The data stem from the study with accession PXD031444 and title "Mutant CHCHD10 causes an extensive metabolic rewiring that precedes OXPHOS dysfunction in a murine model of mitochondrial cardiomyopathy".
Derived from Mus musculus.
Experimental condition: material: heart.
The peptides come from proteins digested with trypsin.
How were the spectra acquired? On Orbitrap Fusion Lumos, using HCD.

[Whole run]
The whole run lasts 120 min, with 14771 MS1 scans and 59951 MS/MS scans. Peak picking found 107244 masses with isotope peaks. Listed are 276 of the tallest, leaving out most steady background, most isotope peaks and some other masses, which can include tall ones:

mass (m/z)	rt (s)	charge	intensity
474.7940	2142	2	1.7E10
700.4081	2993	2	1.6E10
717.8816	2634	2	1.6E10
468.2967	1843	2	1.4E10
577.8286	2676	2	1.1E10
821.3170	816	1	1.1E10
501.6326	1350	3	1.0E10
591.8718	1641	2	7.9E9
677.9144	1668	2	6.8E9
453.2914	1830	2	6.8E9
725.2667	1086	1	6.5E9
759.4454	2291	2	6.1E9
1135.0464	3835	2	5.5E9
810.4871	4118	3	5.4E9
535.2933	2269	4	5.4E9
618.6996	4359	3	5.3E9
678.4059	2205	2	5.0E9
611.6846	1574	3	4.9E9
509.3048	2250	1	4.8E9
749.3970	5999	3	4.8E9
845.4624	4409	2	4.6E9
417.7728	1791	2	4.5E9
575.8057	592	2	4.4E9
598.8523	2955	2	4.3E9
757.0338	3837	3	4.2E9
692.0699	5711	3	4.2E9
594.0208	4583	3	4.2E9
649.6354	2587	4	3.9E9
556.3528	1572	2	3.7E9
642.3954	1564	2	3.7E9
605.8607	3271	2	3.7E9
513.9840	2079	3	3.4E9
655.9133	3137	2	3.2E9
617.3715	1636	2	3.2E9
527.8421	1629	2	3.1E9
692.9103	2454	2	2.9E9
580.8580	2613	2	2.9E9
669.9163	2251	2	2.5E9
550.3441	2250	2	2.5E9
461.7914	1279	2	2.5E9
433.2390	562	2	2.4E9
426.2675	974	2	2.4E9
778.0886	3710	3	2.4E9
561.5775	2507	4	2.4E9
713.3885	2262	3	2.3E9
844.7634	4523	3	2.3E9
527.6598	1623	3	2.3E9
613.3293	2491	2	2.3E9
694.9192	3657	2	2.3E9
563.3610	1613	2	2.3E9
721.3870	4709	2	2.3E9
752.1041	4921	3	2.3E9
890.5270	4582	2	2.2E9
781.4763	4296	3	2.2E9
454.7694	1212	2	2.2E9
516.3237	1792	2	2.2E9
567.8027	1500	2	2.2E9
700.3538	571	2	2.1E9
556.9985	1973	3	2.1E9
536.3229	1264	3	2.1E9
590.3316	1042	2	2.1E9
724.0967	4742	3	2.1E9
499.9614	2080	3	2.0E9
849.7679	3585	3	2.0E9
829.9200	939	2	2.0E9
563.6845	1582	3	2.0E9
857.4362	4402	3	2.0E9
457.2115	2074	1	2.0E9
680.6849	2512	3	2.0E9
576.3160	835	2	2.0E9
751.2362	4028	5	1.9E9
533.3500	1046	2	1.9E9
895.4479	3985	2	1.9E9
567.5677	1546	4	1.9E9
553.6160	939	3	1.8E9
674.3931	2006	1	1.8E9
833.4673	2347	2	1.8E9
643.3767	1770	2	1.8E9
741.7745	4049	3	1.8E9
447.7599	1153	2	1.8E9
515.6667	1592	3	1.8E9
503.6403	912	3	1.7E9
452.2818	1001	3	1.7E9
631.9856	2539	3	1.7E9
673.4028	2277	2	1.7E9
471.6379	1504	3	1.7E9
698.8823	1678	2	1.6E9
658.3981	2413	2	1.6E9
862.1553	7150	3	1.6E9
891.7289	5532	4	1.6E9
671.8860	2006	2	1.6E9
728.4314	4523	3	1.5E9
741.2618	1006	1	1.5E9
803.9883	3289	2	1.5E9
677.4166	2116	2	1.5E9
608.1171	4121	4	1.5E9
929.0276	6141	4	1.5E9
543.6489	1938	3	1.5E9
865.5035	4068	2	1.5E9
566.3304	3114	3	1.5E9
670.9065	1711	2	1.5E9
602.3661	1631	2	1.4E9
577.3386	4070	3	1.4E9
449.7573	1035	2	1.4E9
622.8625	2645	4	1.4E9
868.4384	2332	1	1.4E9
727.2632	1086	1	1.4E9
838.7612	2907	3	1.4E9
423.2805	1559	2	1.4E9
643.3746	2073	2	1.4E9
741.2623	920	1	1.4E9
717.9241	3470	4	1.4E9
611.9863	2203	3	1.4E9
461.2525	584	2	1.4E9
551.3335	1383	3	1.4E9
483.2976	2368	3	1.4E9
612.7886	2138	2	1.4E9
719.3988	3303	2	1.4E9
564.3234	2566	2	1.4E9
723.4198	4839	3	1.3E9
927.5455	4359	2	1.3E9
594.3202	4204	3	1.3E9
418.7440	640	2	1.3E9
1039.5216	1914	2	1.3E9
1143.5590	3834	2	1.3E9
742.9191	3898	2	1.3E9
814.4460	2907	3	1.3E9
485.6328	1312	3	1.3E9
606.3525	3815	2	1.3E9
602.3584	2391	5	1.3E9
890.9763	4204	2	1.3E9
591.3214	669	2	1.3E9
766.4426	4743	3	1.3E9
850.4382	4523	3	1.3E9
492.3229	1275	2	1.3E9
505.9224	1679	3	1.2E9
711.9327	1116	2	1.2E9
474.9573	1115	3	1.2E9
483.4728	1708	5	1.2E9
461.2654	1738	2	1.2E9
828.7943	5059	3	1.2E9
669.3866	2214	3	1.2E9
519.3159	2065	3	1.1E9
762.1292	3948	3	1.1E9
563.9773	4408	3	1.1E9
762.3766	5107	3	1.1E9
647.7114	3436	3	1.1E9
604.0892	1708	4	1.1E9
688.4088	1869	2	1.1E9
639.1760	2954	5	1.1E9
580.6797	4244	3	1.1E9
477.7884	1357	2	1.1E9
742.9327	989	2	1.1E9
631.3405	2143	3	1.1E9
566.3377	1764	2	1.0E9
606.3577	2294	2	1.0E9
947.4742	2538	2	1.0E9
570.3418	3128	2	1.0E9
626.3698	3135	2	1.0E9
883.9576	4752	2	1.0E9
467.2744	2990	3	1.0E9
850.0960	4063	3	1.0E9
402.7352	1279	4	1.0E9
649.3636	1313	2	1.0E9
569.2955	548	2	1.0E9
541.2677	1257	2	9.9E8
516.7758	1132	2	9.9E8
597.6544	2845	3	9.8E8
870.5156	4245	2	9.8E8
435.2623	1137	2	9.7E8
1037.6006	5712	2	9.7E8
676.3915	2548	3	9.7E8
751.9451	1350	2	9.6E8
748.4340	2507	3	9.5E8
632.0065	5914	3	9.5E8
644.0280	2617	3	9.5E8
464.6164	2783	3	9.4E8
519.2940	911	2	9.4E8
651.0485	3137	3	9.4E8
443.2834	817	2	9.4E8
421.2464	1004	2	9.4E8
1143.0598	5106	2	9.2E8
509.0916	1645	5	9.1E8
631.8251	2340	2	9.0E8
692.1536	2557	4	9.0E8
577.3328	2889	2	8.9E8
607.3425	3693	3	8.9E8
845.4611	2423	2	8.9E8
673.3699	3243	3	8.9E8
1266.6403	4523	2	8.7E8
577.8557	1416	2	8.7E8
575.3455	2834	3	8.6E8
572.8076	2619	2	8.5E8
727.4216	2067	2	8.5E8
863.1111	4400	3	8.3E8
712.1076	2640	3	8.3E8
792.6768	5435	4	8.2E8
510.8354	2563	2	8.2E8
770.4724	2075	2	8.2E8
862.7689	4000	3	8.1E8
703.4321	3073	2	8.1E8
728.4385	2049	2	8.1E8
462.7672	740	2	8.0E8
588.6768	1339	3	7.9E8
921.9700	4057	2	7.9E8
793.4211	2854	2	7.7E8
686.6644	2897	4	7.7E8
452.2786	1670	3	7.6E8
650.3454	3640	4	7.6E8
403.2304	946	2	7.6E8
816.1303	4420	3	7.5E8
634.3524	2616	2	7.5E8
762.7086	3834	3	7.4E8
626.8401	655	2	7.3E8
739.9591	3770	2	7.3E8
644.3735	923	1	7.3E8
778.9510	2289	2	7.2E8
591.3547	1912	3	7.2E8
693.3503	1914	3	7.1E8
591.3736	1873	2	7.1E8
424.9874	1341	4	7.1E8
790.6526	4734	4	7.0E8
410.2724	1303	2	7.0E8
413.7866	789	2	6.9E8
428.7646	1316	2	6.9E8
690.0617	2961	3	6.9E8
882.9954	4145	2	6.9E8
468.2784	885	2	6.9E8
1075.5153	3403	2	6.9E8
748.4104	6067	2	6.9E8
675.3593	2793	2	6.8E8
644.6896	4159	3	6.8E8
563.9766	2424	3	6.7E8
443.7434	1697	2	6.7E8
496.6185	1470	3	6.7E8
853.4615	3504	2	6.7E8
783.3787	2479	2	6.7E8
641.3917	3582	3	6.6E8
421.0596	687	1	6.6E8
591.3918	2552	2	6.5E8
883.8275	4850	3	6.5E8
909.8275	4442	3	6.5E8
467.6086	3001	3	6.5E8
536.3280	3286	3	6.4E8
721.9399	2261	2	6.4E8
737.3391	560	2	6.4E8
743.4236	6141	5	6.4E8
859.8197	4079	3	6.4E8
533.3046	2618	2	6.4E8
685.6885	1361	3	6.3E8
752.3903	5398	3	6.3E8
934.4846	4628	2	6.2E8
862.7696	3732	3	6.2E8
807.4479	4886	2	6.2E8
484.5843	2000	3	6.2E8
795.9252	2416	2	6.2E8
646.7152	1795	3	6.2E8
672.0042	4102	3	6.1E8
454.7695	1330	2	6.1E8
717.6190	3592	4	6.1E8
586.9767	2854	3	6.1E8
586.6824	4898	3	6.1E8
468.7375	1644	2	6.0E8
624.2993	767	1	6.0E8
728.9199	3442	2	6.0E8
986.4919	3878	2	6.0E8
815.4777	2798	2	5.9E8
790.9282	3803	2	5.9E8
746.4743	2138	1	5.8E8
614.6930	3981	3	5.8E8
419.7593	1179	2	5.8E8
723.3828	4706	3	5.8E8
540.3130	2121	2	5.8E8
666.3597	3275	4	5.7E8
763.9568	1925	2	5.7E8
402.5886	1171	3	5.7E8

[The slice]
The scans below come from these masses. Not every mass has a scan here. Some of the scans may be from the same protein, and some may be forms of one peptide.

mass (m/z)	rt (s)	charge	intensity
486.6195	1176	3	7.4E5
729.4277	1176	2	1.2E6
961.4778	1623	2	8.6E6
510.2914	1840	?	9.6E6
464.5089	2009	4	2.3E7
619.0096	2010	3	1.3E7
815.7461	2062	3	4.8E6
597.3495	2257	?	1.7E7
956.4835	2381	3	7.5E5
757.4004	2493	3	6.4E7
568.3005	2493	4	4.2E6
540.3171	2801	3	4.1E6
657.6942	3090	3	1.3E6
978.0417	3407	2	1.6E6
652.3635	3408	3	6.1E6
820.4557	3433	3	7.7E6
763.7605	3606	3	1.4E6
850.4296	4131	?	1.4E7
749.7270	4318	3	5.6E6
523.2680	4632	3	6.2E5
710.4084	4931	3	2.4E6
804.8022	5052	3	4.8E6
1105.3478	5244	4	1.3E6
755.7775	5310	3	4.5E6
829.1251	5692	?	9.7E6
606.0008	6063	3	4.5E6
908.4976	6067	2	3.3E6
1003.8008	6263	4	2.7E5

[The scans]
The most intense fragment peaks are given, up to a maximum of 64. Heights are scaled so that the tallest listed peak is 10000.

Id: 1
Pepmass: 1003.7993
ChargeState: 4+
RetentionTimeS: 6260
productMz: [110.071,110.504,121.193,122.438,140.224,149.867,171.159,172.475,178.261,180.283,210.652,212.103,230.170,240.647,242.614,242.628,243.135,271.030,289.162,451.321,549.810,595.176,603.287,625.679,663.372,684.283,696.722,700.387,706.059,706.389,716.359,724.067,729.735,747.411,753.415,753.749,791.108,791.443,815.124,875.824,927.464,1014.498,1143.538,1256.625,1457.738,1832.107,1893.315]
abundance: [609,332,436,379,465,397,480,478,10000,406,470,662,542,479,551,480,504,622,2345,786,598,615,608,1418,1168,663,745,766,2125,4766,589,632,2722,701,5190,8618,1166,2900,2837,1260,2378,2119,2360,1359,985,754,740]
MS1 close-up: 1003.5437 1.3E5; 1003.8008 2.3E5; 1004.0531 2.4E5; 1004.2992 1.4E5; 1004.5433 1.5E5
ID: [TMTpro]-VIDLTHDNK[TMTpro]DDLQAAIALSLLESPNIQADNR at M+1 [85%]
Assignments: 110.071 -> H immonium | 289.162 -> y2 | 549.810 -> b7++ | 603.287 -> y5 | 625.679 -> b11+++ | 663.372 -> b12+++ | 706.059 -> b13+++ | 706.389 -> b13+++ iso1 | 729.735 -> b14+++ | 753.415 -> b15+++ | 753.749 -> b15+++ iso1 | 791.108 -> b16+++ | 791.443 -> b16+++ iso1 | 927.464 -> y8 | 1014.498 -> y9 | 1143.538 -> y10 | 1256.625 -> y11

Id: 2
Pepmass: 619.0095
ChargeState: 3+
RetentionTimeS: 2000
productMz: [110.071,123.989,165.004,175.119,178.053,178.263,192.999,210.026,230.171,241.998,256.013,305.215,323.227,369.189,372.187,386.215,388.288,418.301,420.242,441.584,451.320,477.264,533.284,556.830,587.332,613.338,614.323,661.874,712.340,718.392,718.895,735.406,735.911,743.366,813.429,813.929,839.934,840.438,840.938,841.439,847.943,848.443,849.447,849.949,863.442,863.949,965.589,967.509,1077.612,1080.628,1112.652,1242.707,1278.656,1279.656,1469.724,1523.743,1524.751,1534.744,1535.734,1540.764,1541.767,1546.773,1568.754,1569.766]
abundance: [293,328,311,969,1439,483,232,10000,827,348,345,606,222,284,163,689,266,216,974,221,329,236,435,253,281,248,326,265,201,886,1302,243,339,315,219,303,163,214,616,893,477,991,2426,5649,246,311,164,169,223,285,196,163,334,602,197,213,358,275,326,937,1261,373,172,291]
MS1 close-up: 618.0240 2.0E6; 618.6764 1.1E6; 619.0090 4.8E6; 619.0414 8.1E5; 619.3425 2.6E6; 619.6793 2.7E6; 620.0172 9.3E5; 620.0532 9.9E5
ID: [TMTpro]-DGHEFK[TMTpro]FPNR [99%]
Assignments: 110.071 -> H immonium | 175.119 -> y1 | 305.215 -> intact tag | 369.189 -> y3-NH3 | 372.187 -> b4++ | 386.215 -> y3 | 420.242 -> b1 | 477.264 -> b2 | 533.284 -> y4 | 556.830 -> y6++ | 613.338 -> precursor-NH3+++ | 614.323 -> b3 | 661.874 -> b6++ | 718.392 -> y9++ | 718.895 -> y9++ iso1 | 735.406 -> b7++ | 735.911 -> b7++ iso1 | 743.366 -> b4 | 965.589 -> y5 | 1112.652 -> y6

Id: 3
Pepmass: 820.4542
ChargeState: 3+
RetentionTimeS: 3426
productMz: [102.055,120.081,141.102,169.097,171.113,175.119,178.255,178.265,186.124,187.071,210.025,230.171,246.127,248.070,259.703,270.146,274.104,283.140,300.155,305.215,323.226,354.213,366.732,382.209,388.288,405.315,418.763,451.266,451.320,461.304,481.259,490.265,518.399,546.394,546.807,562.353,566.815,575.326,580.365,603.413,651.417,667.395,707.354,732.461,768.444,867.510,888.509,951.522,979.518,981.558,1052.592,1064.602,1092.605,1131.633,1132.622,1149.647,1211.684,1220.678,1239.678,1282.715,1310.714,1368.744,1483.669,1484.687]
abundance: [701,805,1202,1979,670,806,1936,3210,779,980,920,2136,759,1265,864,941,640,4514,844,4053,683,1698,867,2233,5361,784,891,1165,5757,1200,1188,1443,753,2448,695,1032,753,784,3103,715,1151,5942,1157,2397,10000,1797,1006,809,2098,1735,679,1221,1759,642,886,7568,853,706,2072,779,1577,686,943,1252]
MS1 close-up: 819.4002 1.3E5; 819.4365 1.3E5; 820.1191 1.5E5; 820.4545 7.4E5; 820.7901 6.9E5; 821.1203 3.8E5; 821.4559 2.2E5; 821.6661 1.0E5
ID: K[TMTpro]LGESC[Carbamidomethyl]IFAPANVTSEK[TMTpro] [95%]
Assignments: 102.055 -> E immonium | 120.081 -> F immonium | 141.102 -> internal AP-CO | 169.097 -> internal AP | 171.113 -> internal LG | 187.071 -> internal GE | 248.070 -> internal SC[Carbamidomethyl] | 274.104 -> internal GES | 283.140 -> internal PAN | 300.155 -> internal LGE | 305.215 -> intact tag | 366.732 -> b4++ | 382.209 -> internal PANV | 405.315 -> a1 | 451.320 -> y1 | 481.259 -> b6-H2O++ | 490.265 -> b6++ | 518.399 -> a2 | 546.394 -> b2 | 546.807 -> b7++ | 562.353 -> y2-H2O | 566.815 -> y8-NH3++ | 575.326 -> y8++ | 580.365 -> y2 | 603.413 -> b3 | 667.395 -> y3 | 732.461 -> b4 | 768.444 -> y4 | 867.510 -> y5 | 951.522 -> a6 | 979.518 -> b6 | 981.558 -> y6 | 1052.592 -> y7 | 1092.605 -> b7 | 1131.633 -> y8-H2O | 1132.622 -> y8-NH3 | 1149.647 -> y8 | 1211.684 -> a8 | 1220.678 -> y9 | 1239.678 -> b8 | 1282.715 -> a9 | 1310.714 -> b9

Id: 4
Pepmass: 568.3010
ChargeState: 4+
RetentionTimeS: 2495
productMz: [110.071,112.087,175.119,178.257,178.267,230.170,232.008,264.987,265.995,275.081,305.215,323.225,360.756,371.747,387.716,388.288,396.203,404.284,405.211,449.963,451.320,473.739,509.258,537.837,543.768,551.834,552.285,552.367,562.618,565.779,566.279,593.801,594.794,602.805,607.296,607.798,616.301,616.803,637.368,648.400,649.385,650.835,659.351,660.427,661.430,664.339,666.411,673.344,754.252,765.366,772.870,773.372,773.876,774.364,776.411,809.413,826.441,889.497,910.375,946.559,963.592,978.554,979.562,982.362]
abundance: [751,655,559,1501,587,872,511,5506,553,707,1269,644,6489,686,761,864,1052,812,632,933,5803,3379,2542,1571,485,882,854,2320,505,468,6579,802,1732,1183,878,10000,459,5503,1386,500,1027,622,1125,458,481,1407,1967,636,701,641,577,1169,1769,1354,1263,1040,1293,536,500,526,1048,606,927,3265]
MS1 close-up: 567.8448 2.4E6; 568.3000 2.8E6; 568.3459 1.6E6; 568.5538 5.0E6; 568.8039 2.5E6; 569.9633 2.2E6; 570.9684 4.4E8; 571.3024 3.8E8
ID: [TMTpro]-FNAHGDANTIVC[Carbamidomethyl]NTK[TMTpro] [99%]
Assignments: 110.071 -> H immonium | 275.081 -> internal C[Carbamidomethyl]N | 305.215 -> intact tag | 387.716 -> b4++ | 405.211 -> y4-NH3++ | 451.320 -> y1 | 473.739 -> b6++ | 509.258 -> b7++ | 552.367 -> y2 | 566.279 -> b8++ | 607.798 -> b9-H2O++ | 616.803 -> b9++ | 637.368 -> b3 | 648.400 -> y3-H2O | 649.385 -> y3-NH3 | 664.339 -> b10-H2O++ | 666.411 -> y3 | 673.344 -> b10++ | 809.413 -> y4-NH3 | 826.441 -> y4

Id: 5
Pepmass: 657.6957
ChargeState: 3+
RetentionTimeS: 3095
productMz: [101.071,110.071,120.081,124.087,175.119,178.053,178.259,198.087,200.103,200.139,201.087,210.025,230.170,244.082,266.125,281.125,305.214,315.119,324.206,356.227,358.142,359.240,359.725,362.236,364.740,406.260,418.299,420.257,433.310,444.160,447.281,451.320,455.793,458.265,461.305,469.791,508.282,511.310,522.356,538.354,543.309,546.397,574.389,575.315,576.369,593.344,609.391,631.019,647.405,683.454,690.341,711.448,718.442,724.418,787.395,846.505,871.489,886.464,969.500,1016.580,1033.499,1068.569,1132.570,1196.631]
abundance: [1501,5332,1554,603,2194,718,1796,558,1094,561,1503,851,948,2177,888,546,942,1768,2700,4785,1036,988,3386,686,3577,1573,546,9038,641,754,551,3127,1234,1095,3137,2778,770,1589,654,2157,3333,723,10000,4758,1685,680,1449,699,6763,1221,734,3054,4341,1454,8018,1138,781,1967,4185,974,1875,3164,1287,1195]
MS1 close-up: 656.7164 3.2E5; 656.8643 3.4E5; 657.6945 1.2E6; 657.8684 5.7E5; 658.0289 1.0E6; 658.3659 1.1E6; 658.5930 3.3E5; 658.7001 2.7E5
ID: [TMTpro]-GVLHQVM[Oxidation]VPDSEALR [99%]
Assignments: 101.071 -> Q immonium | 110.071 -> H immonium | 175.119 -> y1 | 201.087 -> internal EA | 266.125 -> internal HQ | 305.214 -> intact tag | 356.227 -> b4++ | 359.240 -> y3 | 362.236 -> b1 | 420.257 -> b5++ | 433.310 -> a2 | 461.305 -> b2 | 469.791 -> b6++ | 543.309 -> b7++ | 546.397 -> a3 | 574.389 -> b3 | 575.315 -> y5 | 683.454 -> a4 | 690.341 -> y6 | 711.448 -> b4 | 787.395 -> y7 | 886.464 -> y8 | 969.500 -> y9-CH4SO | 1033.499 -> y9 | 1068.569 -> y10-CH4SO | 1132.570 -> y10 | 1196.631 -> y11-CH4SO

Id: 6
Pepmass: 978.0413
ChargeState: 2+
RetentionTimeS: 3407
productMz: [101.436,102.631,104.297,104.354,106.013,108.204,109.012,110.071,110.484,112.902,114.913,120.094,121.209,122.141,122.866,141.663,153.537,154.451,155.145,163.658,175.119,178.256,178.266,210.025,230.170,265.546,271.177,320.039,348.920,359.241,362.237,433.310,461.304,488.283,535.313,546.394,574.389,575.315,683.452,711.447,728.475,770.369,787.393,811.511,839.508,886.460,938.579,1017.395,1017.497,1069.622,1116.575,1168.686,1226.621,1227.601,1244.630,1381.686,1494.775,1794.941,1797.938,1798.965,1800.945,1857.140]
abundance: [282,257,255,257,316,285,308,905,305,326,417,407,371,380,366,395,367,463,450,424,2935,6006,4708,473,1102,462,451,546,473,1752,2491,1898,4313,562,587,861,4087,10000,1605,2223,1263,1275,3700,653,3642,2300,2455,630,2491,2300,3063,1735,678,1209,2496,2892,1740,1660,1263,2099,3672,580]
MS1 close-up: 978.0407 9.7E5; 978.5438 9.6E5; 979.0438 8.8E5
Compared with scan 5, the neutral mass is about 16.00 Da lighter. Shared peaks include that scan's b2, b3, b4, y1, y3, y5, y7 and y8. Moved by the same mass, divided by the ion's charge: scan 5's b7++ to 535.313, y9 to 1017.497, y10 to 1116.575.
ID: [TMTpro]-GVLHQVMVPDSEALR [99%]
Assignments: 110.071 -> H immonium | 175.119 -> y1 | 271.177 -> y2-NH3 | 359.241 -> y3 | 362.237 -> b1 | 433.310 -> a2 | 461.304 -> b2 | 488.283 -> y4 | 535.313 -> b7++ | 546.394 -> a3 | 574.389 -> b3 | 575.315 -> y5 | 683.452 -> a4 | 711.447 -> b4 | 770.369 -> y7-NH3 | 787.393 -> y7 | 811.511 -> a5 | 839.508 -> b5 | 886.460 -> y8 | 938.579 -> b6 | 1017.497 -> y9 | 1069.622 -> b7 | 1116.575 -> y10 | 1168.686 -> b8 | 1226.621 -> y11-H2O | 1227.601 -> y11-NH3 | 1244.630 -> y11 | 1381.686 -> y12 | 1494.775 -> y13

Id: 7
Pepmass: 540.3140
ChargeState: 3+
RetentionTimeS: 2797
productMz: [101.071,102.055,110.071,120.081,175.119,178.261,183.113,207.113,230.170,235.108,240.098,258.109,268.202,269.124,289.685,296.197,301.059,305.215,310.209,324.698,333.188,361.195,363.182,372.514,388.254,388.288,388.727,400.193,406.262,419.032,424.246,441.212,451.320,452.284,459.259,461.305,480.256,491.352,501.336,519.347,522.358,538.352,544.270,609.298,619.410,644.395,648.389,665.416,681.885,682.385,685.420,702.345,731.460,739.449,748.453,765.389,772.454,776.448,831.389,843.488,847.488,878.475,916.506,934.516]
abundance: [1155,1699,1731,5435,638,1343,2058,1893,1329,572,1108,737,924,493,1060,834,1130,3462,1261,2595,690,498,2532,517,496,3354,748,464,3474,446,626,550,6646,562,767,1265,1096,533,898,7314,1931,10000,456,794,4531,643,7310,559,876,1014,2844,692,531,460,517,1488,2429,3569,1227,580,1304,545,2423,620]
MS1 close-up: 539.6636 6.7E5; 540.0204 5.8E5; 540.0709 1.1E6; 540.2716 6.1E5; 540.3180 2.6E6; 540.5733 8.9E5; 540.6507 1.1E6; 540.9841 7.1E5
ID: [TMTpro]-TIEQASFSK[TMTpro] [99%]
Assignments: 101.071 -> Q immonium | 102.055 -> E immonium | 120.081 -> F immonium | 207.113 -> internal SF-CO | 235.108 -> internal SF | 240.098 -> internal EQ-H2O | 258.109 -> internal EQ | 305.215 -> intact tag | 406.262 -> b1 | 451.320 -> y1 | 491.352 -> a2 | 501.336 -> b2-H2O | 519.347 -> b2 | 538.352 -> y2 | 648.389 -> b3 | 685.420 -> y3 | 748.453 -> a4 | 772.454 -> y4 | 776.448 -> b4 | 843.488 -> y5 | 847.488 -> b5 | 916.506 -> b6-H2O | 934.516 -> b6

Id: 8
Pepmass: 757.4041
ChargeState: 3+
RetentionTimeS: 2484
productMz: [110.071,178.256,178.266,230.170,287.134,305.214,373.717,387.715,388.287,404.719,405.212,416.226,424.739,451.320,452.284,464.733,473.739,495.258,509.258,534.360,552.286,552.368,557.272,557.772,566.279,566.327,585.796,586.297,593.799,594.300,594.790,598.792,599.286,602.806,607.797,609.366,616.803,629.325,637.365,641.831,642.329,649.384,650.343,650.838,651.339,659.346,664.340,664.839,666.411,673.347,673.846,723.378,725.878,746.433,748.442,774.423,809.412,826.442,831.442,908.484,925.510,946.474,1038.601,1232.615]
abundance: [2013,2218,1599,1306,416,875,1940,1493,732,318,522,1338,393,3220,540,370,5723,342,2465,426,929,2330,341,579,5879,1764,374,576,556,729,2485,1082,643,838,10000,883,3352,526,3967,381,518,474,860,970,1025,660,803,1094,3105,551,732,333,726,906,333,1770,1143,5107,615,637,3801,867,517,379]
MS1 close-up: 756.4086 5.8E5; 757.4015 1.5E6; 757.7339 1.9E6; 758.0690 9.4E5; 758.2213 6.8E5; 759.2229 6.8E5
The same neutral mass as scan 4, in a different charge state and at about the same time. Shared peaks include that scan's b7++, b8++, b9++, b10++, y1, y2, y3 and y4.
ID: [TMTpro]-FNAHGDANTIVC[Carbamidomethyl]NTK[TMTpro] [99%]
Assignments: 110.071 -> H immonium | 287.134 -> internal ANT | 305.214 -> intact tag | 387.715 -> b4++ | 404.719 -> y4-H2O++ | 405.212 -> y4-NH3++ | 416.226 -> b5++ | 451.320 -> y1 | 452.284 -> b1 | 464.733 -> b6-H2O++ | 473.739 -> b6++ | 509.258 -> b7++ | 534.360 -> y2-H2O | 552.368 -> y2 | 557.272 -> b8-H2O++ | 557.772 -> b8-NH3++ | 566.279 -> b8++ | 566.327 -> b2 | 607.797 -> b9-H2O++ | 609.366 -> a3 | 616.803 -> b9++ | 637.365 -> b3 | 649.384 -> y3-NH3 | 664.340 -> b10-H2O++ | 664.839 -> b10-H2O++ iso1 | 666.411 -> y3 | 673.347 -> b10++ | 673.846 -> b10++ iso1 | 774.423 -> b4 | 809.412 -> y4-NH3 | 826.442 -> y4 | 831.442 -> b5 | 908.484 -> y5-NH3 | 925.510 -> y5 | 946.474 -> b6 | 1038.601 -> y6

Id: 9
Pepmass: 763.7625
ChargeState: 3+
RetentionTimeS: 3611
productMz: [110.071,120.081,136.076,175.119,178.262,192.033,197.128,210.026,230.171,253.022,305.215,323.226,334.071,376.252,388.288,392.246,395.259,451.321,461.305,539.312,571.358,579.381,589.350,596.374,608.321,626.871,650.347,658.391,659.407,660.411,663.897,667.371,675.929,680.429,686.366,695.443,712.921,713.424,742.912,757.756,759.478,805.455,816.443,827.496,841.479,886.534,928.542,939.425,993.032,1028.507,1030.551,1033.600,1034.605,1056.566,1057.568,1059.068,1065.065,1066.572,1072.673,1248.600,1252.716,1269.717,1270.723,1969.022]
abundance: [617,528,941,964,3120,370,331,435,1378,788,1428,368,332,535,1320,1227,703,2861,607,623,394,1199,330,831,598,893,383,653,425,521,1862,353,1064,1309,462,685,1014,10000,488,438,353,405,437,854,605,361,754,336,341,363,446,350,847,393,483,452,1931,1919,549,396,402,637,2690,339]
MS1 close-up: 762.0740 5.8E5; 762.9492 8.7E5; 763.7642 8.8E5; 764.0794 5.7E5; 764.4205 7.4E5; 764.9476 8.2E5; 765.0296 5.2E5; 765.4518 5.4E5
ID: [TMTpro]-TSDSEDK[TMTpro]LFSPVISR [90%]
Assignments: 120.081 -> F immonium | 175.119 -> y1 | 305.215 -> intact tag | 571.358 -> y5 | 608.321 -> b3 | 658.391 -> y6 | 675.929 -> y9++ | 686.366 -> b7++ | 742.912 -> b8++ | 757.756 -> precursor-H2O+++ | 805.455 -> y7 | 816.443 -> b9++ | 841.479 -> y12++ | 939.425 -> b6

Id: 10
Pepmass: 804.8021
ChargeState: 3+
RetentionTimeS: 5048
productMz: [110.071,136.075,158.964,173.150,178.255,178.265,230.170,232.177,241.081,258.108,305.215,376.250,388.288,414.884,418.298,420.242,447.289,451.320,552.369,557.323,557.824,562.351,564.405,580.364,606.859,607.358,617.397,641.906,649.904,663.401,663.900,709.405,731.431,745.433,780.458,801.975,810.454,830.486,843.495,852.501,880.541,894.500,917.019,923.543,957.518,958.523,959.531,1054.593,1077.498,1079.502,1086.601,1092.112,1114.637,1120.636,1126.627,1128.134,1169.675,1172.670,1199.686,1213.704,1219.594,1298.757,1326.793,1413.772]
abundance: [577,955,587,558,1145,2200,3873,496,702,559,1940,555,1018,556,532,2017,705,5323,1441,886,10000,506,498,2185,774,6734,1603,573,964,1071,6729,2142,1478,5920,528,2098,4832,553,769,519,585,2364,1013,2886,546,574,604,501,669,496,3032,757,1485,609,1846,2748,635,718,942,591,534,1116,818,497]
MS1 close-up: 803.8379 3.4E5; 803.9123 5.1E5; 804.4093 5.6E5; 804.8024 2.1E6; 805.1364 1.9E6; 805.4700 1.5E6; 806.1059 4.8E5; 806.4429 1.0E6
ID: [TMTpro]-DFK[TMTpro]DVIYLTEEK[TMTpro] [99%]
Assignments: 136.075 -> Y immonium | 305.215 -> intact tag | 420.242 -> b1 | 451.320 -> y1 | 557.824 -> b4++ | 562.351 -> y2-H2O | 580.364 -> y2 | 607.358 -> b5++ | 663.900 -> b6++ | 709.405 -> y3 | 745.433 -> b7++ | 801.975 -> b8++ | 810.454 -> y4 | 843.495 -> b9-H2O++ | 852.501 -> b9++ | 917.019 -> b10++ | 923.543 -> y5 | 1086.601 -> y6 | 1114.637 -> b4 | 1199.686 -> y7 | 1213.704 -> b5 | 1298.757 -> y8 | 1326.793 -> b6 | 1413.772 -> y9

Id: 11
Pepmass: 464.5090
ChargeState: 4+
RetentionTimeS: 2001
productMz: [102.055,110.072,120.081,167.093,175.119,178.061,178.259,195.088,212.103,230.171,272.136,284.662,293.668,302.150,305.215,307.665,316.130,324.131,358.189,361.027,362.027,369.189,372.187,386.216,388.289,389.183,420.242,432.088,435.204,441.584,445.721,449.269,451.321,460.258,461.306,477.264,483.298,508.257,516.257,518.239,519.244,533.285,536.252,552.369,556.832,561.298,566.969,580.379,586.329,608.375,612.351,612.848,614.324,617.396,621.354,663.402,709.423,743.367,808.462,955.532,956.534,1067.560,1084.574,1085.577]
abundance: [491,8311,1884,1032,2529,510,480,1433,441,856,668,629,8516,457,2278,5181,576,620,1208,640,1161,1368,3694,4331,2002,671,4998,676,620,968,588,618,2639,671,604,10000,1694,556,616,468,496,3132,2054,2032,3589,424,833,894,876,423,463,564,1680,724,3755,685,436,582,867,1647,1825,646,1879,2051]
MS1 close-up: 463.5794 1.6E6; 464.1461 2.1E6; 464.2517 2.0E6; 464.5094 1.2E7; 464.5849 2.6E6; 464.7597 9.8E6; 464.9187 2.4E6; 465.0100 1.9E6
The same neutral mass as scan 2, at another charge and at about the same time. The peaks in common include scan 2's b2, b3, b4, b4++, y1, y3, y4 and y6++.
ID: [TMTpro]-DGHEFK[TMTpro]FPNR [99%]
Assignments: 102.055 -> E immonium | 110.072 -> H immonium | 120.081 -> F immonium | 167.093 -> internal GH-CO | 175.119 -> y1 | 195.088 -> internal GH | 212.103 -> internal PN | 272.136 -> y2-NH3 | 305.215 -> intact tag | 307.665 -> b3++ | 324.131 -> internal GHE | 369.189 -> y3-NH3 | 372.187 -> b4++ | 386.216 -> y3 | 420.242 -> b1 | 441.584 -> b6+++ | 445.721 -> b5++ | 449.269 -> a2 | 460.258 -> y8+++ | 477.264 -> b2 | 483.298 -> y5++ | 516.257 -> y4-NH3 | 533.285 -> y4 | 556.832 -> y6++ | 580.379 -> internal FK[TMTpro] | 586.329 -> a3 | 612.351 -> y7-H2O++ | 612.848 -> y7-H2O++ iso1 | 614.324 -> b3 | 621.354 -> y7++ | 709.423 -> internal EFK[TMTpro] | 743.367 -> b4

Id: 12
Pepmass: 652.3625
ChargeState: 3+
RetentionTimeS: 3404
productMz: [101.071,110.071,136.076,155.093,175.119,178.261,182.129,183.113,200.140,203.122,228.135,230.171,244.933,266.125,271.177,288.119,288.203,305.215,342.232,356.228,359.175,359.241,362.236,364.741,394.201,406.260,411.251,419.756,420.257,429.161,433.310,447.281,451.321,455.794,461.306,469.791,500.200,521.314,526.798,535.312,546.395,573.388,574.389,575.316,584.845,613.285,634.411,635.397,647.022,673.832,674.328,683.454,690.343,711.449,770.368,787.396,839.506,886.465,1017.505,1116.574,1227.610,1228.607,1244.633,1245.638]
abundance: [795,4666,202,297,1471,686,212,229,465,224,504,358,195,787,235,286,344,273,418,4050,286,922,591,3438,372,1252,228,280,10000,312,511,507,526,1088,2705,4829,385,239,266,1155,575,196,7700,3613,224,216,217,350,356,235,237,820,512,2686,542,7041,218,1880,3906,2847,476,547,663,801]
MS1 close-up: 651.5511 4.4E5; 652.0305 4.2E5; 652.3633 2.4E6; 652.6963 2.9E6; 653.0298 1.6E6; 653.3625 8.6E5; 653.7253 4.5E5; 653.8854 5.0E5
The same neutral mass as scan 6, in a different charge state and at about the same time. The peaks in common include scan 6's y1, y3, y5, y7, y8, y9, y10 and y11.
ID: [TMTpro]-GVLHQVMVPDSEALR [99%]
Assignments: 101.071 -> Q immonium | 110.071 -> H immonium | 175.119 -> y1 | 200.140 -> internal QV-CO | 228.135 -> internal QV | 266.125 -> internal HQ | 271.177 -> y2-NH3 | 288.119 -> internal SEA | 288.203 -> y2 | 305.215 -> intact tag | 356.228 -> b4++ | 359.175 -> internal QVM | 359.241 -> y3 | 362.236 -> b1 | 394.201 -> y7++ | 411.251 -> b5-H2O++ | 420.257 -> b5++ | 429.161 -> internal PDSE | 433.310 -> a2 | 461.306 -> b2 | 469.791 -> b6++ | 500.200 -> internal PDSEA | 526.798 -> b7-NH3++ | 535.312 -> b7++ | 546.395 -> a3 | 574.389 -> b3 | 575.316 -> y5 | 584.845 -> b8++ | 613.285 -> internal PDSEAL | 683.454 -> a4 | 690.343 -> y6 | 711.449 -> b4 | 770.368 -> y7-NH3 | 787.396 -> y7 | 839.506 -> b5 | 886.465 -> y8 | 1017.505 -> y9 | 1116.574 -> y10 | 1227.610 -> y11-NH3 | 1228.607 -> y11-NH3 iso1 | 1244.633 -> y11 | 1245.638 -> y11 iso1

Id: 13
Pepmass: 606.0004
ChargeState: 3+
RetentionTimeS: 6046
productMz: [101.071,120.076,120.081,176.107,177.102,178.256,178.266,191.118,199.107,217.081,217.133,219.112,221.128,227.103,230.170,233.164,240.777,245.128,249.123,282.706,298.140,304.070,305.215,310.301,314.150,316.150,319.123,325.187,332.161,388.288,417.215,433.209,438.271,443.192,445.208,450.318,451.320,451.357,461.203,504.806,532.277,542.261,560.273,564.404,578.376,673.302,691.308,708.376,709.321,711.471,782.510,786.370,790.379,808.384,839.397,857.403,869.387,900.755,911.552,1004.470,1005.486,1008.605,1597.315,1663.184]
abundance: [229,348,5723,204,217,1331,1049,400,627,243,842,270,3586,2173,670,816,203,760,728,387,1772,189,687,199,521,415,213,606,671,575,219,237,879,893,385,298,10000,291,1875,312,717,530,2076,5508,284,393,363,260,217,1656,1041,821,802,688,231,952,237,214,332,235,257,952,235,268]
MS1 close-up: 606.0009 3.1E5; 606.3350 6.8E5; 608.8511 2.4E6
ID: TFPFSEVPEAFLK[TMTpro] [99%]
Assignments: 120.081 -> F immonium | 191.118 -> internal AF-CO | 199.107 -> internal PE-CO | 217.081 -> internal SE | 217.133 -> internal FP-CO | 219.112 -> internal AF | 221.128 -> a2 | 227.103 -> internal PE | 245.128 -> internal FP | 249.123 -> b2 | 282.706 -> y2++ | 298.140 -> internal PEA | 305.215 -> intact tag | 314.150 -> internal PFS-H2O | 316.150 -> internal SEV | 332.161 -> internal PFS | 445.208 -> internal PEAF | 451.320 -> y1 | 461.203 -> internal PFSE | 504.806 -> y6++ | 560.273 -> internal PFSEV | 564.404 -> y2 | 691.308 -> b6-H2O | 709.321 -> b6 | 711.471 -> y3 | 782.510 -> y4 | 790.379 -> b7-H2O | 808.384 -> b7 | 911.552 -> y5 | 1008.605 -> y6

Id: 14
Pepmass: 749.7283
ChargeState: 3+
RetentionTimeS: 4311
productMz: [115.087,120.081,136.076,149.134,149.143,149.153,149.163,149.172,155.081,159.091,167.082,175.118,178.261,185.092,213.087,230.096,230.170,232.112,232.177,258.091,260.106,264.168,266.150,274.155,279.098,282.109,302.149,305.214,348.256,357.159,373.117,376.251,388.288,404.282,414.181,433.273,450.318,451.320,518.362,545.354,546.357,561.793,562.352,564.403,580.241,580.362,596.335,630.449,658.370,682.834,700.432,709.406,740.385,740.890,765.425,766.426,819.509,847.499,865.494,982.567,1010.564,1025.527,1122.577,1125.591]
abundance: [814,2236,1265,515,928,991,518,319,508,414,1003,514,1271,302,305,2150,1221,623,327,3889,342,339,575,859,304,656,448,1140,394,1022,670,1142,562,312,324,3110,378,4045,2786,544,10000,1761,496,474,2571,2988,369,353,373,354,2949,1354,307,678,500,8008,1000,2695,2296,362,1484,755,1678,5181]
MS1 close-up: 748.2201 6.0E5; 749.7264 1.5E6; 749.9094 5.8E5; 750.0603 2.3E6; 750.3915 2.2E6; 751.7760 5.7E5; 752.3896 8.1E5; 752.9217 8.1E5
ID: [TMTpro]-AGLPGFYDPC[Carbamidomethyl]VGEEK[TMTpro] [99%]
Assignments: 120.081 -> F immonium | 136.076 -> Y immonium | 155.081 -> internal PG | 185.092 -> internal DP-CO | 213.087 -> internal DP | 230.096 -> internal PC[Carbamidomethyl]-CO | 232.112 -> internal C[Carbamidomethyl]V-CO | 258.091 -> internal PC[Carbamidomethyl] | 260.106 -> internal C[Carbamidomethyl]V | 279.098 -> internal YD | 302.149 -> internal PGF | 305.214 -> intact tag | 348.256 -> a1 | 357.159 -> internal PC[Carbamidomethyl]V | 373.117 -> internal DPC[Carbamidomethyl] | 376.251 -> b1 | 414.181 -> internal PC[Carbamidomethyl]VG | 433.273 -> b2 | 451.320 -> y1 | 518.362 -> a3 | 546.357 -> b3 | 561.793 -> y7++ | 562.352 -> y2-H2O | 580.241 -> internal PGFYD | 580.362 -> y2 | 700.432 -> b5 | 709.406 -> y3 | 766.426 -> y4 | 819.509 -> a6 | 847.499 -> b6 | 865.494 -> y5 | 982.567 -> a7 | 1010.564 -> b7 | 1025.527 -> y6 | 1122.577 -> y7 | 1125.591 -> b8

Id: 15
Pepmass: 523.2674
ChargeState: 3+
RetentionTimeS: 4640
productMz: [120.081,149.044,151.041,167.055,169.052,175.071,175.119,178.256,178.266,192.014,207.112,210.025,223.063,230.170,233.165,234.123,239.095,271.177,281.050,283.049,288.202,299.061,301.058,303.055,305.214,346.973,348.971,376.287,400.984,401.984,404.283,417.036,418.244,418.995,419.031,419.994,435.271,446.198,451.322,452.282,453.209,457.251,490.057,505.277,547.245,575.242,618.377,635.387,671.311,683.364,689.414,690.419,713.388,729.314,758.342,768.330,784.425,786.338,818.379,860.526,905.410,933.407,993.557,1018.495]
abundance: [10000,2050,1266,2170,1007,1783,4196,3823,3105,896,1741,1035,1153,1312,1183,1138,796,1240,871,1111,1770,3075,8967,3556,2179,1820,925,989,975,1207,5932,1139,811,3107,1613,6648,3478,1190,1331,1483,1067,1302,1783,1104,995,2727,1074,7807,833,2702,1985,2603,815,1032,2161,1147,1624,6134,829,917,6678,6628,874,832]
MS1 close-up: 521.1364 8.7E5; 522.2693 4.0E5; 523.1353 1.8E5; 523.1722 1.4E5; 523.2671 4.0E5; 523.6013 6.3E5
ID: DSSREPGGFLSFLR [99%]
Assignments: 120.081 -> F immonium | 175.071 -> a2 | 175.119 -> y1 | 271.177 -> y2-NH3 | 288.202 -> y2 | 418.244 -> y3-NH3 | 435.271 -> y3 | 446.198 -> b4 | 505.277 -> y4-NH3 | 547.245 -> a5 | 575.242 -> b5 | 635.387 -> y5 | 683.364 -> y12++ | 729.314 -> b7 | 758.342 -> a8 | 768.330 -> b8-H2O | 786.338 -> b8 | 905.410 -> a9 | 933.407 -> b9 | 993.557 -> y9

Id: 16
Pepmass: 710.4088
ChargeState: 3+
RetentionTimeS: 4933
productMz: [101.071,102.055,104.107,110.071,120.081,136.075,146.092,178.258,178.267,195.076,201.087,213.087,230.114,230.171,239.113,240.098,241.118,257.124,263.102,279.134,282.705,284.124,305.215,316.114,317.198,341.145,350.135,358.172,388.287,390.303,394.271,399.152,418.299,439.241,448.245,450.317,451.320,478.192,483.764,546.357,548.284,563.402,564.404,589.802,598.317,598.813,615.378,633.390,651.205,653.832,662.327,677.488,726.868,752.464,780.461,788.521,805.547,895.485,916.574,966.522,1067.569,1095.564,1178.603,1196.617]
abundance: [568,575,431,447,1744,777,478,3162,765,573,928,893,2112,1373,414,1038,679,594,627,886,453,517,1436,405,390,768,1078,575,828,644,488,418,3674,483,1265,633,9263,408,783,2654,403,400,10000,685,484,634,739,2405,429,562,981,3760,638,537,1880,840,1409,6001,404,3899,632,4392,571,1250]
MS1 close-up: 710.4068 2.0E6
ID: [TMTpro]-IQSFDAETQQLLK[TMTpro] [99%]
Assignments: 101.071 -> Q immonium | 102.055 -> E immonium | 120.081 -> F immonium | 201.087 -> internal AE | 230.114 -> internal TQ | 257.124 -> internal QQ | 263.102 -> internal FD | 282.705 -> y2++ | 305.215 -> intact tag | 316.114 -> internal DAE | 350.135 -> internal SFD | 358.172 -> internal TQQ | 390.303 -> a1 | 418.299 -> b1 | 451.320 -> y1 | 478.192 -> internal QSFD | 546.357 -> b2 | 564.404 -> y2 | 615.378 -> b3-H2O | 633.390 -> b3 | 677.488 -> y3 | 752.464 -> a4 | 780.461 -> b4 | 788.521 -> y4-NH3 | 805.547 -> y4 | 895.485 -> b5 | 916.574 -> y5-NH3 | 966.522 -> b6 | 1067.569 -> a7 | 1095.564 -> b7 | 1178.603 -> b8-H2O | 1196.617 -> b8

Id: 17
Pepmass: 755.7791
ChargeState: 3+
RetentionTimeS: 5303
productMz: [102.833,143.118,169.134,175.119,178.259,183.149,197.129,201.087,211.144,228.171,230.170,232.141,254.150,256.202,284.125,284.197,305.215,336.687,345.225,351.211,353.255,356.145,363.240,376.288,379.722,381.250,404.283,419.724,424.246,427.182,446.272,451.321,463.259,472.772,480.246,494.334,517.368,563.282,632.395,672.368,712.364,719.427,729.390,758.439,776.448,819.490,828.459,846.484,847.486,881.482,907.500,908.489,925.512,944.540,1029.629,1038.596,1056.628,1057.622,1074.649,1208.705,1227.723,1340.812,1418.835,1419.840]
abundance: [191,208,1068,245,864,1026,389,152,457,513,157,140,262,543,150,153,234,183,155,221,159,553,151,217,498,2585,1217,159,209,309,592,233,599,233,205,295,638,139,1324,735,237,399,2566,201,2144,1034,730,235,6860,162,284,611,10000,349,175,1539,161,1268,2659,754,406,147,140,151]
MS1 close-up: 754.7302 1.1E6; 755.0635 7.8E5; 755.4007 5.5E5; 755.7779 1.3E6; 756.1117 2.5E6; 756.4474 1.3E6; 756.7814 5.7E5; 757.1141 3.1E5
ID: no confident match

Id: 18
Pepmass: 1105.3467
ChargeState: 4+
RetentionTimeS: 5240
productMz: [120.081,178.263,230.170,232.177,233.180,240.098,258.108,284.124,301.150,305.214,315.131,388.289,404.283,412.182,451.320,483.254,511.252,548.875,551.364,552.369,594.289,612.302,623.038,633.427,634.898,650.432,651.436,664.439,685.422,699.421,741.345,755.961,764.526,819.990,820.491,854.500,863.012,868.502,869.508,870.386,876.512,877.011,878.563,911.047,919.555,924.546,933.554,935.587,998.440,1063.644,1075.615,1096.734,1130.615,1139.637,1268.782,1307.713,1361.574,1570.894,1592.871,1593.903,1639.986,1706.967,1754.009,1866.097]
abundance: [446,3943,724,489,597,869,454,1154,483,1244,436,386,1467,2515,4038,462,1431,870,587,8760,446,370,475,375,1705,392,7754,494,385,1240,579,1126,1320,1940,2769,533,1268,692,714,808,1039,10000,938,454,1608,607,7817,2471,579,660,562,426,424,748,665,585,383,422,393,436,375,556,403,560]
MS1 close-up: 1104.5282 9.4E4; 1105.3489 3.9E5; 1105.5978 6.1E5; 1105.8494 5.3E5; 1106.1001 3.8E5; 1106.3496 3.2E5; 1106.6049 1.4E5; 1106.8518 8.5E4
ID: [TMTpro]-VFLK[TMTpro]GDELQNIPGEQVTEEQFTDEQGNIVTK[TMTpro] [99%]
Assignments: 120.081 -> F immonium | 240.098 -> internal EQ-H2O | 258.108 -> internal EQ | 284.124 -> internal PGE | 305.214 -> intact tag | 315.131 -> internal GEQ | 404.283 -> b1 | 412.182 -> internal PGEQ | 451.320 -> y1 | 511.252 -> internal PGEQV | 548.875 -> b4++ | 552.369 -> y2 | 612.302 -> internal PGEQVT | 633.427 -> y3-H2O | 634.898 -> b6++ | 651.436 -> y3 | 664.439 -> b3 | 699.421 -> b7++ | 755.961 -> b8++ | 764.526 -> y4 | 819.990 -> b9++ | 820.491 -> b9++ iso1 | 868.502 -> b10-NH3++ | 877.011 -> b10++ | 878.563 -> y5 | 924.546 -> b11-H2O++ | 933.554 -> b11++ | 935.587 -> y6 | 1063.644 -> y7 | 1096.734 -> b4 | 1268.782 -> b6 | 1307.713 -> y9 | 1866.097 -> b11

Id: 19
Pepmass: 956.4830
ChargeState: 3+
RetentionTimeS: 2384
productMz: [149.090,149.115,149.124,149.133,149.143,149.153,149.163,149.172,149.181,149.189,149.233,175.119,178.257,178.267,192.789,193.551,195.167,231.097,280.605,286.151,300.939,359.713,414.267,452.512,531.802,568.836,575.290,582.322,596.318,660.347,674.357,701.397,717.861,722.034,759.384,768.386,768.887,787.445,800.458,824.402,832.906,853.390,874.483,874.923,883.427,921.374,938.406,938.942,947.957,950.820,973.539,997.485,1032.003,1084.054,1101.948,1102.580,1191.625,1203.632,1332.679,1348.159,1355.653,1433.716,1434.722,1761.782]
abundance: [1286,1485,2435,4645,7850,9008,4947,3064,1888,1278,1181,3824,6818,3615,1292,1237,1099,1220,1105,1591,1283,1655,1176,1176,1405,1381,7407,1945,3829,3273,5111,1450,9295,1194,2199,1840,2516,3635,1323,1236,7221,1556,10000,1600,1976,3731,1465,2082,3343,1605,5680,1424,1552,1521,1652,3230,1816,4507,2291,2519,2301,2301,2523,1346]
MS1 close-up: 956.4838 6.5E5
ID: [TMTpro]-RQEVSGTEQDTETEVSLVSGQQR [99%]
Assignments: 175.119 -> y1 | 231.097 -> internal TE | 286.151 -> y2-NH3 | 359.713 -> b3++ | 531.802 -> b7++ | 575.290 -> y5 | 596.318 -> b8++ | 660.347 -> b9++ | 674.357 -> y6 | 701.397 -> b3-NH3 | 717.861 -> b10++ | 759.384 -> b11-H2O++ | 768.386 -> b11++ | 768.887 -> b11++ iso1 | 787.445 -> y7 | 800.458 -> b4-NH3 | 824.402 -> b12-NH3++ | 832.906 -> b12++ | 874.483 -> y8 | 874.923 -> b13-NH3++ | 883.427 -> b13++ | 938.942 -> b14-H2O++ | 947.957 -> b14++ | 950.820 -> precursor-NH3+++ | 973.539 -> y9 | 997.485 -> b15++ | 1032.003 -> b16-H2O++ | 1102.580 -> y10 | 1191.625 -> b8 | 1203.632 -> y11 | 1332.679 -> y12 | 1433.716 -> y13 | 1434.722 -> b10

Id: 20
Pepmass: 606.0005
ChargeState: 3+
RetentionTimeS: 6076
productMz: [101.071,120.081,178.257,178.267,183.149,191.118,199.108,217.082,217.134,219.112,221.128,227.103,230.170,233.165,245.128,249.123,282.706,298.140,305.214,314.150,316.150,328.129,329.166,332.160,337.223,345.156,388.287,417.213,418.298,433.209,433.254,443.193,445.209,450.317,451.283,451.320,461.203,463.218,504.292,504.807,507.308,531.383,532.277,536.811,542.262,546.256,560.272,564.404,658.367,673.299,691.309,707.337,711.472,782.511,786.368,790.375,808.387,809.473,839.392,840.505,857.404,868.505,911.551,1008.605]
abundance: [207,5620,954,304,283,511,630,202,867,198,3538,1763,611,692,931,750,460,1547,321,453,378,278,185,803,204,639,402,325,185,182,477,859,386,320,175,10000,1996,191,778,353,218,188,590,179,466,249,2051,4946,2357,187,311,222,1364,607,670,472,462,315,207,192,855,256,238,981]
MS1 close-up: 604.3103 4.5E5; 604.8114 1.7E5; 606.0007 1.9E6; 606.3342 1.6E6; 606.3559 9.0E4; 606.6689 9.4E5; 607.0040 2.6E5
The same precursor as scan 13. Shared peaks include that scan's y1, y2, y2++, y3, y4, y5, y6 and y6++.
ID: TFPFSEVPEAFLK[TMTpro] [99%]
Assignments: 120.081 -> F immonium | 191.118 -> internal AF-CO | 199.108 -> internal PE-CO | 217.082 -> internal SE | 217.134 -> internal FP-CO | 219.112 -> internal AF | 221.128 -> a2 | 227.103 -> internal PE | 245.128 -> internal FP | 249.123 -> b2 | 282.706 -> y2++ | 298.140 -> internal PEA | 305.214 -> intact tag | 314.150 -> internal PFS-H2O | 316.150 -> internal SEV | 332.160 -> internal PFS | 445.209 -> internal PEAF | 451.320 -> y1 | 461.203 -> internal PFSE | 463.218 -> internal FSEV | 504.807 -> y6++ | 560.272 -> internal PFSEV | 564.404 -> y2 | 691.309 -> b6-H2O | 711.472 -> y3 | 782.511 -> y4 | 790.375 -> b7-H2O | 808.387 -> b7 | 911.551 -> y5 | 1008.605 -> y6

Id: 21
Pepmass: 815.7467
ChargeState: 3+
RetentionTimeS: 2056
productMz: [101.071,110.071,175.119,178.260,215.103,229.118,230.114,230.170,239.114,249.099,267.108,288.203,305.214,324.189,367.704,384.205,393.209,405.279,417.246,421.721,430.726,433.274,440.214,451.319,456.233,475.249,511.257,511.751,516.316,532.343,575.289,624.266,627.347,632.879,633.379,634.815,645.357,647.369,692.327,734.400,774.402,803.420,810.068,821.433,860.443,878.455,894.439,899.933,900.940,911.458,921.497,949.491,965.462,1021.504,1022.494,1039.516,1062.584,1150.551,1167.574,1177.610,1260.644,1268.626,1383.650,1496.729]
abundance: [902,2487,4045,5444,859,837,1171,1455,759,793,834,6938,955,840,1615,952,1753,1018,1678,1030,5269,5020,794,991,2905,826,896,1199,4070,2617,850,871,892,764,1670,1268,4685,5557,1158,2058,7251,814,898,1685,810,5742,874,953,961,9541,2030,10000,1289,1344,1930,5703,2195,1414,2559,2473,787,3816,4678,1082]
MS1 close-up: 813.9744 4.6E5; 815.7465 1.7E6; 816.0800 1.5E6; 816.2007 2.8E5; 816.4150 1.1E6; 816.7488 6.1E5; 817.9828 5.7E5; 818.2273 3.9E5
ID: [TMTpro]-QVDSSGAIDTQQHEEVELR [99%]
Assignments: 101.071 -> Q immonium | 110.071 -> H immonium | 175.119 -> y1 | 215.103 -> internal VD | 229.118 -> internal ID | 230.114 -> internal TQ | 239.114 -> internal HE-CO | 249.099 -> internal HE-H2O | 267.108 -> internal HE | 288.203 -> y2 | 305.214 -> intact tag | 405.279 -> a1 | 417.246 -> y3 | 433.274 -> b1 | 456.233 -> y7++ | 511.257 -> y8-H2O++ | 511.751 -> y8-NH3++ | 516.316 -> y4 | 532.343 -> b2 | 575.289 -> y9-H2O++ | 627.347 -> y5-H2O | 634.815 -> y10++ | 645.357 -> y5 | 647.369 -> b3 | 692.327 -> y11++ | 734.400 -> b4 | 774.402 -> y6 | 803.420 -> b5-H2O | 810.068 -> precursor-NH3+++ | 821.433 -> b5 | 860.443 -> b6-H2O | 878.455 -> b6 | 894.439 -> y7-NH3 | 899.933 -> y16++ | 900.940 -> b14++ | 911.458 -> y7 | 921.497 -> a7 | 949.491 -> b7 | 965.462 -> b15++ | 1021.504 -> y8-H2O | 1022.494 -> y8-NH3 | 1039.516 -> y8 | 1062.584 -> b8 | 1150.551 -> y9-NH3 | 1167.574 -> y9 | 1177.610 -> b9 | 1260.644 -> b10-H2O | 1268.626 -> y10 | 1383.650 -> y11 | 1496.729 -> y12

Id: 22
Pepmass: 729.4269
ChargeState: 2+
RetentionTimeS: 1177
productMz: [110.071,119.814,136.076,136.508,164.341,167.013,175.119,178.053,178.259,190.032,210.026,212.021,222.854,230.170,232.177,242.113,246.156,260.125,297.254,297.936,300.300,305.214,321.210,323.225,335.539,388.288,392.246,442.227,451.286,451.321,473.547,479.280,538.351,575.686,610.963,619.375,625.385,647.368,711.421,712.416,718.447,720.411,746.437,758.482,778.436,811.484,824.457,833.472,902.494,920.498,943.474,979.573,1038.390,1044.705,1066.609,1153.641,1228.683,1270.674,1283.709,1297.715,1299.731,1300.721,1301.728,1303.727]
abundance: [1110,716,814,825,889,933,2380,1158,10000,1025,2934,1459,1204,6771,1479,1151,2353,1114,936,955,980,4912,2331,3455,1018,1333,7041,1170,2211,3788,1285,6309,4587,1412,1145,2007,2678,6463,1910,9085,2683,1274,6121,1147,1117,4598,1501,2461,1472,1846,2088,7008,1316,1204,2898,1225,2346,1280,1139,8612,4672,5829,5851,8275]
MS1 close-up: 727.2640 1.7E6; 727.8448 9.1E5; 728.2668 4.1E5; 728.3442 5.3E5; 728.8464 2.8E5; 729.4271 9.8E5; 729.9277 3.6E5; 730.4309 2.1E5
ID: [TMTpro]-SSPAVSSSK[TMTpro] [99%]
Assignments: 305.214 -> intact tag | 392.246 -> b1 | 442.227 -> internal PAVSS | 451.286 -> a2 | 451.321 -> y1 | 479.280 -> b2 | 538.351 -> y2 | 619.375 -> a4 | 625.385 -> y3 | 647.368 -> b4 | 712.416 -> y4 | 718.447 -> a5 | 746.437 -> b5 | 811.484 -> y5 | 833.472 -> b6 | 902.494 -> b7-H2O | 920.498 -> b7 | 979.573 -> y7 | 1066.609 -> y8

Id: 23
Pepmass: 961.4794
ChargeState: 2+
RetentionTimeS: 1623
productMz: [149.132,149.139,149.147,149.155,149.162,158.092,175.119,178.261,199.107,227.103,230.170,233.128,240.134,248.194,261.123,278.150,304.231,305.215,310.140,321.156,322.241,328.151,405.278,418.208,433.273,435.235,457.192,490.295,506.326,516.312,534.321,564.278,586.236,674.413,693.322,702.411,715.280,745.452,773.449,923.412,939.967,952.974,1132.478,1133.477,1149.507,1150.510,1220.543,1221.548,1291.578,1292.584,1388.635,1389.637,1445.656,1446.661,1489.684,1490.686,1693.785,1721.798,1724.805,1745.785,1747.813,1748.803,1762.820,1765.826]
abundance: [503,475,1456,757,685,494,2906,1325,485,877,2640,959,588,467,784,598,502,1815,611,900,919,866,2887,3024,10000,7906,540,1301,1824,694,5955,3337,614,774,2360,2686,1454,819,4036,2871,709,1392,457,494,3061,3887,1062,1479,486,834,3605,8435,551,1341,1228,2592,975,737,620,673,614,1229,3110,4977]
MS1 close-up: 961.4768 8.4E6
ID: [TMTpro]-QTPAAPETEEEPYR [99%]
Assignments: 158.092 -> y1-NH3 | 175.119 -> y1 | 199.107 -> internal TP | 227.103 -> internal PE | 233.128 -> internal PY-CO | 240.134 -> internal PAA | 261.123 -> internal PY | 305.215 -> intact tag | 310.140 -> internal PET-H2O | 321.156 -> y2-NH3 | 328.151 -> internal PET | 405.278 -> a1 | 418.208 -> y3-NH3 | 433.273 -> b1 | 435.235 -> y3 | 457.192 -> internal PETE | 506.326 -> a2 | 516.312 -> b2-H2O | 534.321 -> b2 | 564.278 -> y4 | 586.236 -> internal PETEE | 674.413 -> a4 | 693.322 -> y5 | 702.411 -> b4 | 715.280 -> internal PETEEE | 745.452 -> a5 | 773.449 -> b5 | 923.412 -> y7 | 952.974 -> precursor-NH3++ | 1132.478 -> y9-NH3 | 1133.477 -> y9-NH3 iso1 | 1149.507 -> y9 | 1150.510 -> y9 iso1 | 1220.543 -> y10 | 1221.548 -> y10 iso1 | 1291.578 -> y11 | 1388.635 -> y12 | 1489.684 -> y13

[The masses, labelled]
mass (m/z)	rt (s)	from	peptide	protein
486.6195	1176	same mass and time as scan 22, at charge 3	[TMTpro]-SSPAVSSSK[TMTpro]	Dennd4c
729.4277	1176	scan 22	[TMTpro]-SSPAVSSSK[TMTpro]	Dennd4c
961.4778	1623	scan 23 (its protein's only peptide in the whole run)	[TMTpro]-QTPAAPETEEEPYR	Mtx1 (rests on one peptide)
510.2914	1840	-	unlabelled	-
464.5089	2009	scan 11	[TMTpro]-DGHEFK[TMTpro]FPNR	Lgals1
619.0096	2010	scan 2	[TMTpro]-DGHEFK[TMTpro]FPNR	Lgals1
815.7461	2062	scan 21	[TMTpro]-QVDSSGAIDTQQHEEVELR	Ank1
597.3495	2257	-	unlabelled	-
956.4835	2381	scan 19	[TMTpro]-RQEVSGTEQDTETEVSLVSGQQR	Ank1
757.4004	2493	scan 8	[TMTpro]-FNAHGDANTIVC[Carbamidomethyl]NTK[TMTpro]	Lgals1
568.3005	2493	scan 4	[TMTpro]-FNAHGDANTIVC[Carbamidomethyl]NTK[TMTpro]	Lgals1
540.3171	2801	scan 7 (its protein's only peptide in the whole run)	[TMTpro]-TIEQASFSK[TMTpro]	Tmt1a (rests on one peptide)
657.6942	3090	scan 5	[TMTpro]-GVLHQVM[Oxidation]VPDSEALR	Dnajc11
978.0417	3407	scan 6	[TMTpro]-GVLHQVMVPDSEALR	Dnajc11
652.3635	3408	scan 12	[TMTpro]-GVLHQVMVPDSEALR	Dnajc11
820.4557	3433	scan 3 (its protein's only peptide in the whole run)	K[TMTpro]LGESC[Carbamidomethyl]IFAPANVTSEK[TMTpro]	Hsd17b10 (rests on one peptide)
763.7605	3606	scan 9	[TMTpro]-TSDSEDK[TMTpro]LFSPVISR	Dennd4c
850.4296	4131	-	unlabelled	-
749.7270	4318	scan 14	[TMTpro]-AGLPGFYDPC[Carbamidomethyl]VGEEK[TMTpro]	Dnajc11
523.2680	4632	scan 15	DSSREPGGFLSFLR	Ank1
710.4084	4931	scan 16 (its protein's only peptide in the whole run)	[TMTpro]-IQSFDAETQQLLK[TMTpro]	Mif4gd (rests on one peptide)
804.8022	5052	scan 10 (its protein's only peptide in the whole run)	[TMTpro]-DFK[TMTpro]DVIYLTEEK[TMTpro]	Ube3a (rests on one peptide)
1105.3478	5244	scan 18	[TMTpro]-VFLK[TMTpro]GDELQNIPGEQVTEEQFTDEQGNIVTK[TMTpro]	a variant or close relative of Ank1
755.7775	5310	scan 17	unlabelled	-
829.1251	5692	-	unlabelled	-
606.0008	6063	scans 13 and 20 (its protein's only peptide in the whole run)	TFPFSEVPEAFLK[TMTpro]	Rtn4ip1 (rests on one peptide)
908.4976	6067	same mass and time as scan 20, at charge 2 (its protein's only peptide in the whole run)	TFPFSEVPEAFLK[TMTpro]	Rtn4ip1 (rests on one peptide)
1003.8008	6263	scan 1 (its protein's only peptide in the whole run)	[TMTpro]-VIDLTHDNK[TMTpro]DDLQAAIALSLLESPNIQADNR at M+1	Usp28 (rests on one peptide)

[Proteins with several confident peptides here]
- Scans 2, 4, 8 and 11: 2 peptides of Galectin-1 (Lgals1, P16045). These scans cover residues 50-64 and 103-112 of its 135 residues.
- Scans 5, 6, 12 and 14: 2 peptides of DnaJ homolog subfamily C member 11 (Dnajc11, Q5U458). These scans cover residues 509-523 and 533-547 of its 559 residues.
- Scans 9 and 22: 2 peptides of DENN domain-containing protein 4C (Dennd4c, A6H8H2). These scans cover residues 1212-1226 and 1292-1300 of its 1906 residues.
- Scans 15, 18, 19 and 21: 4 peptides of Ankyrin-1 (Ank1, Q02357) or of its close relatives.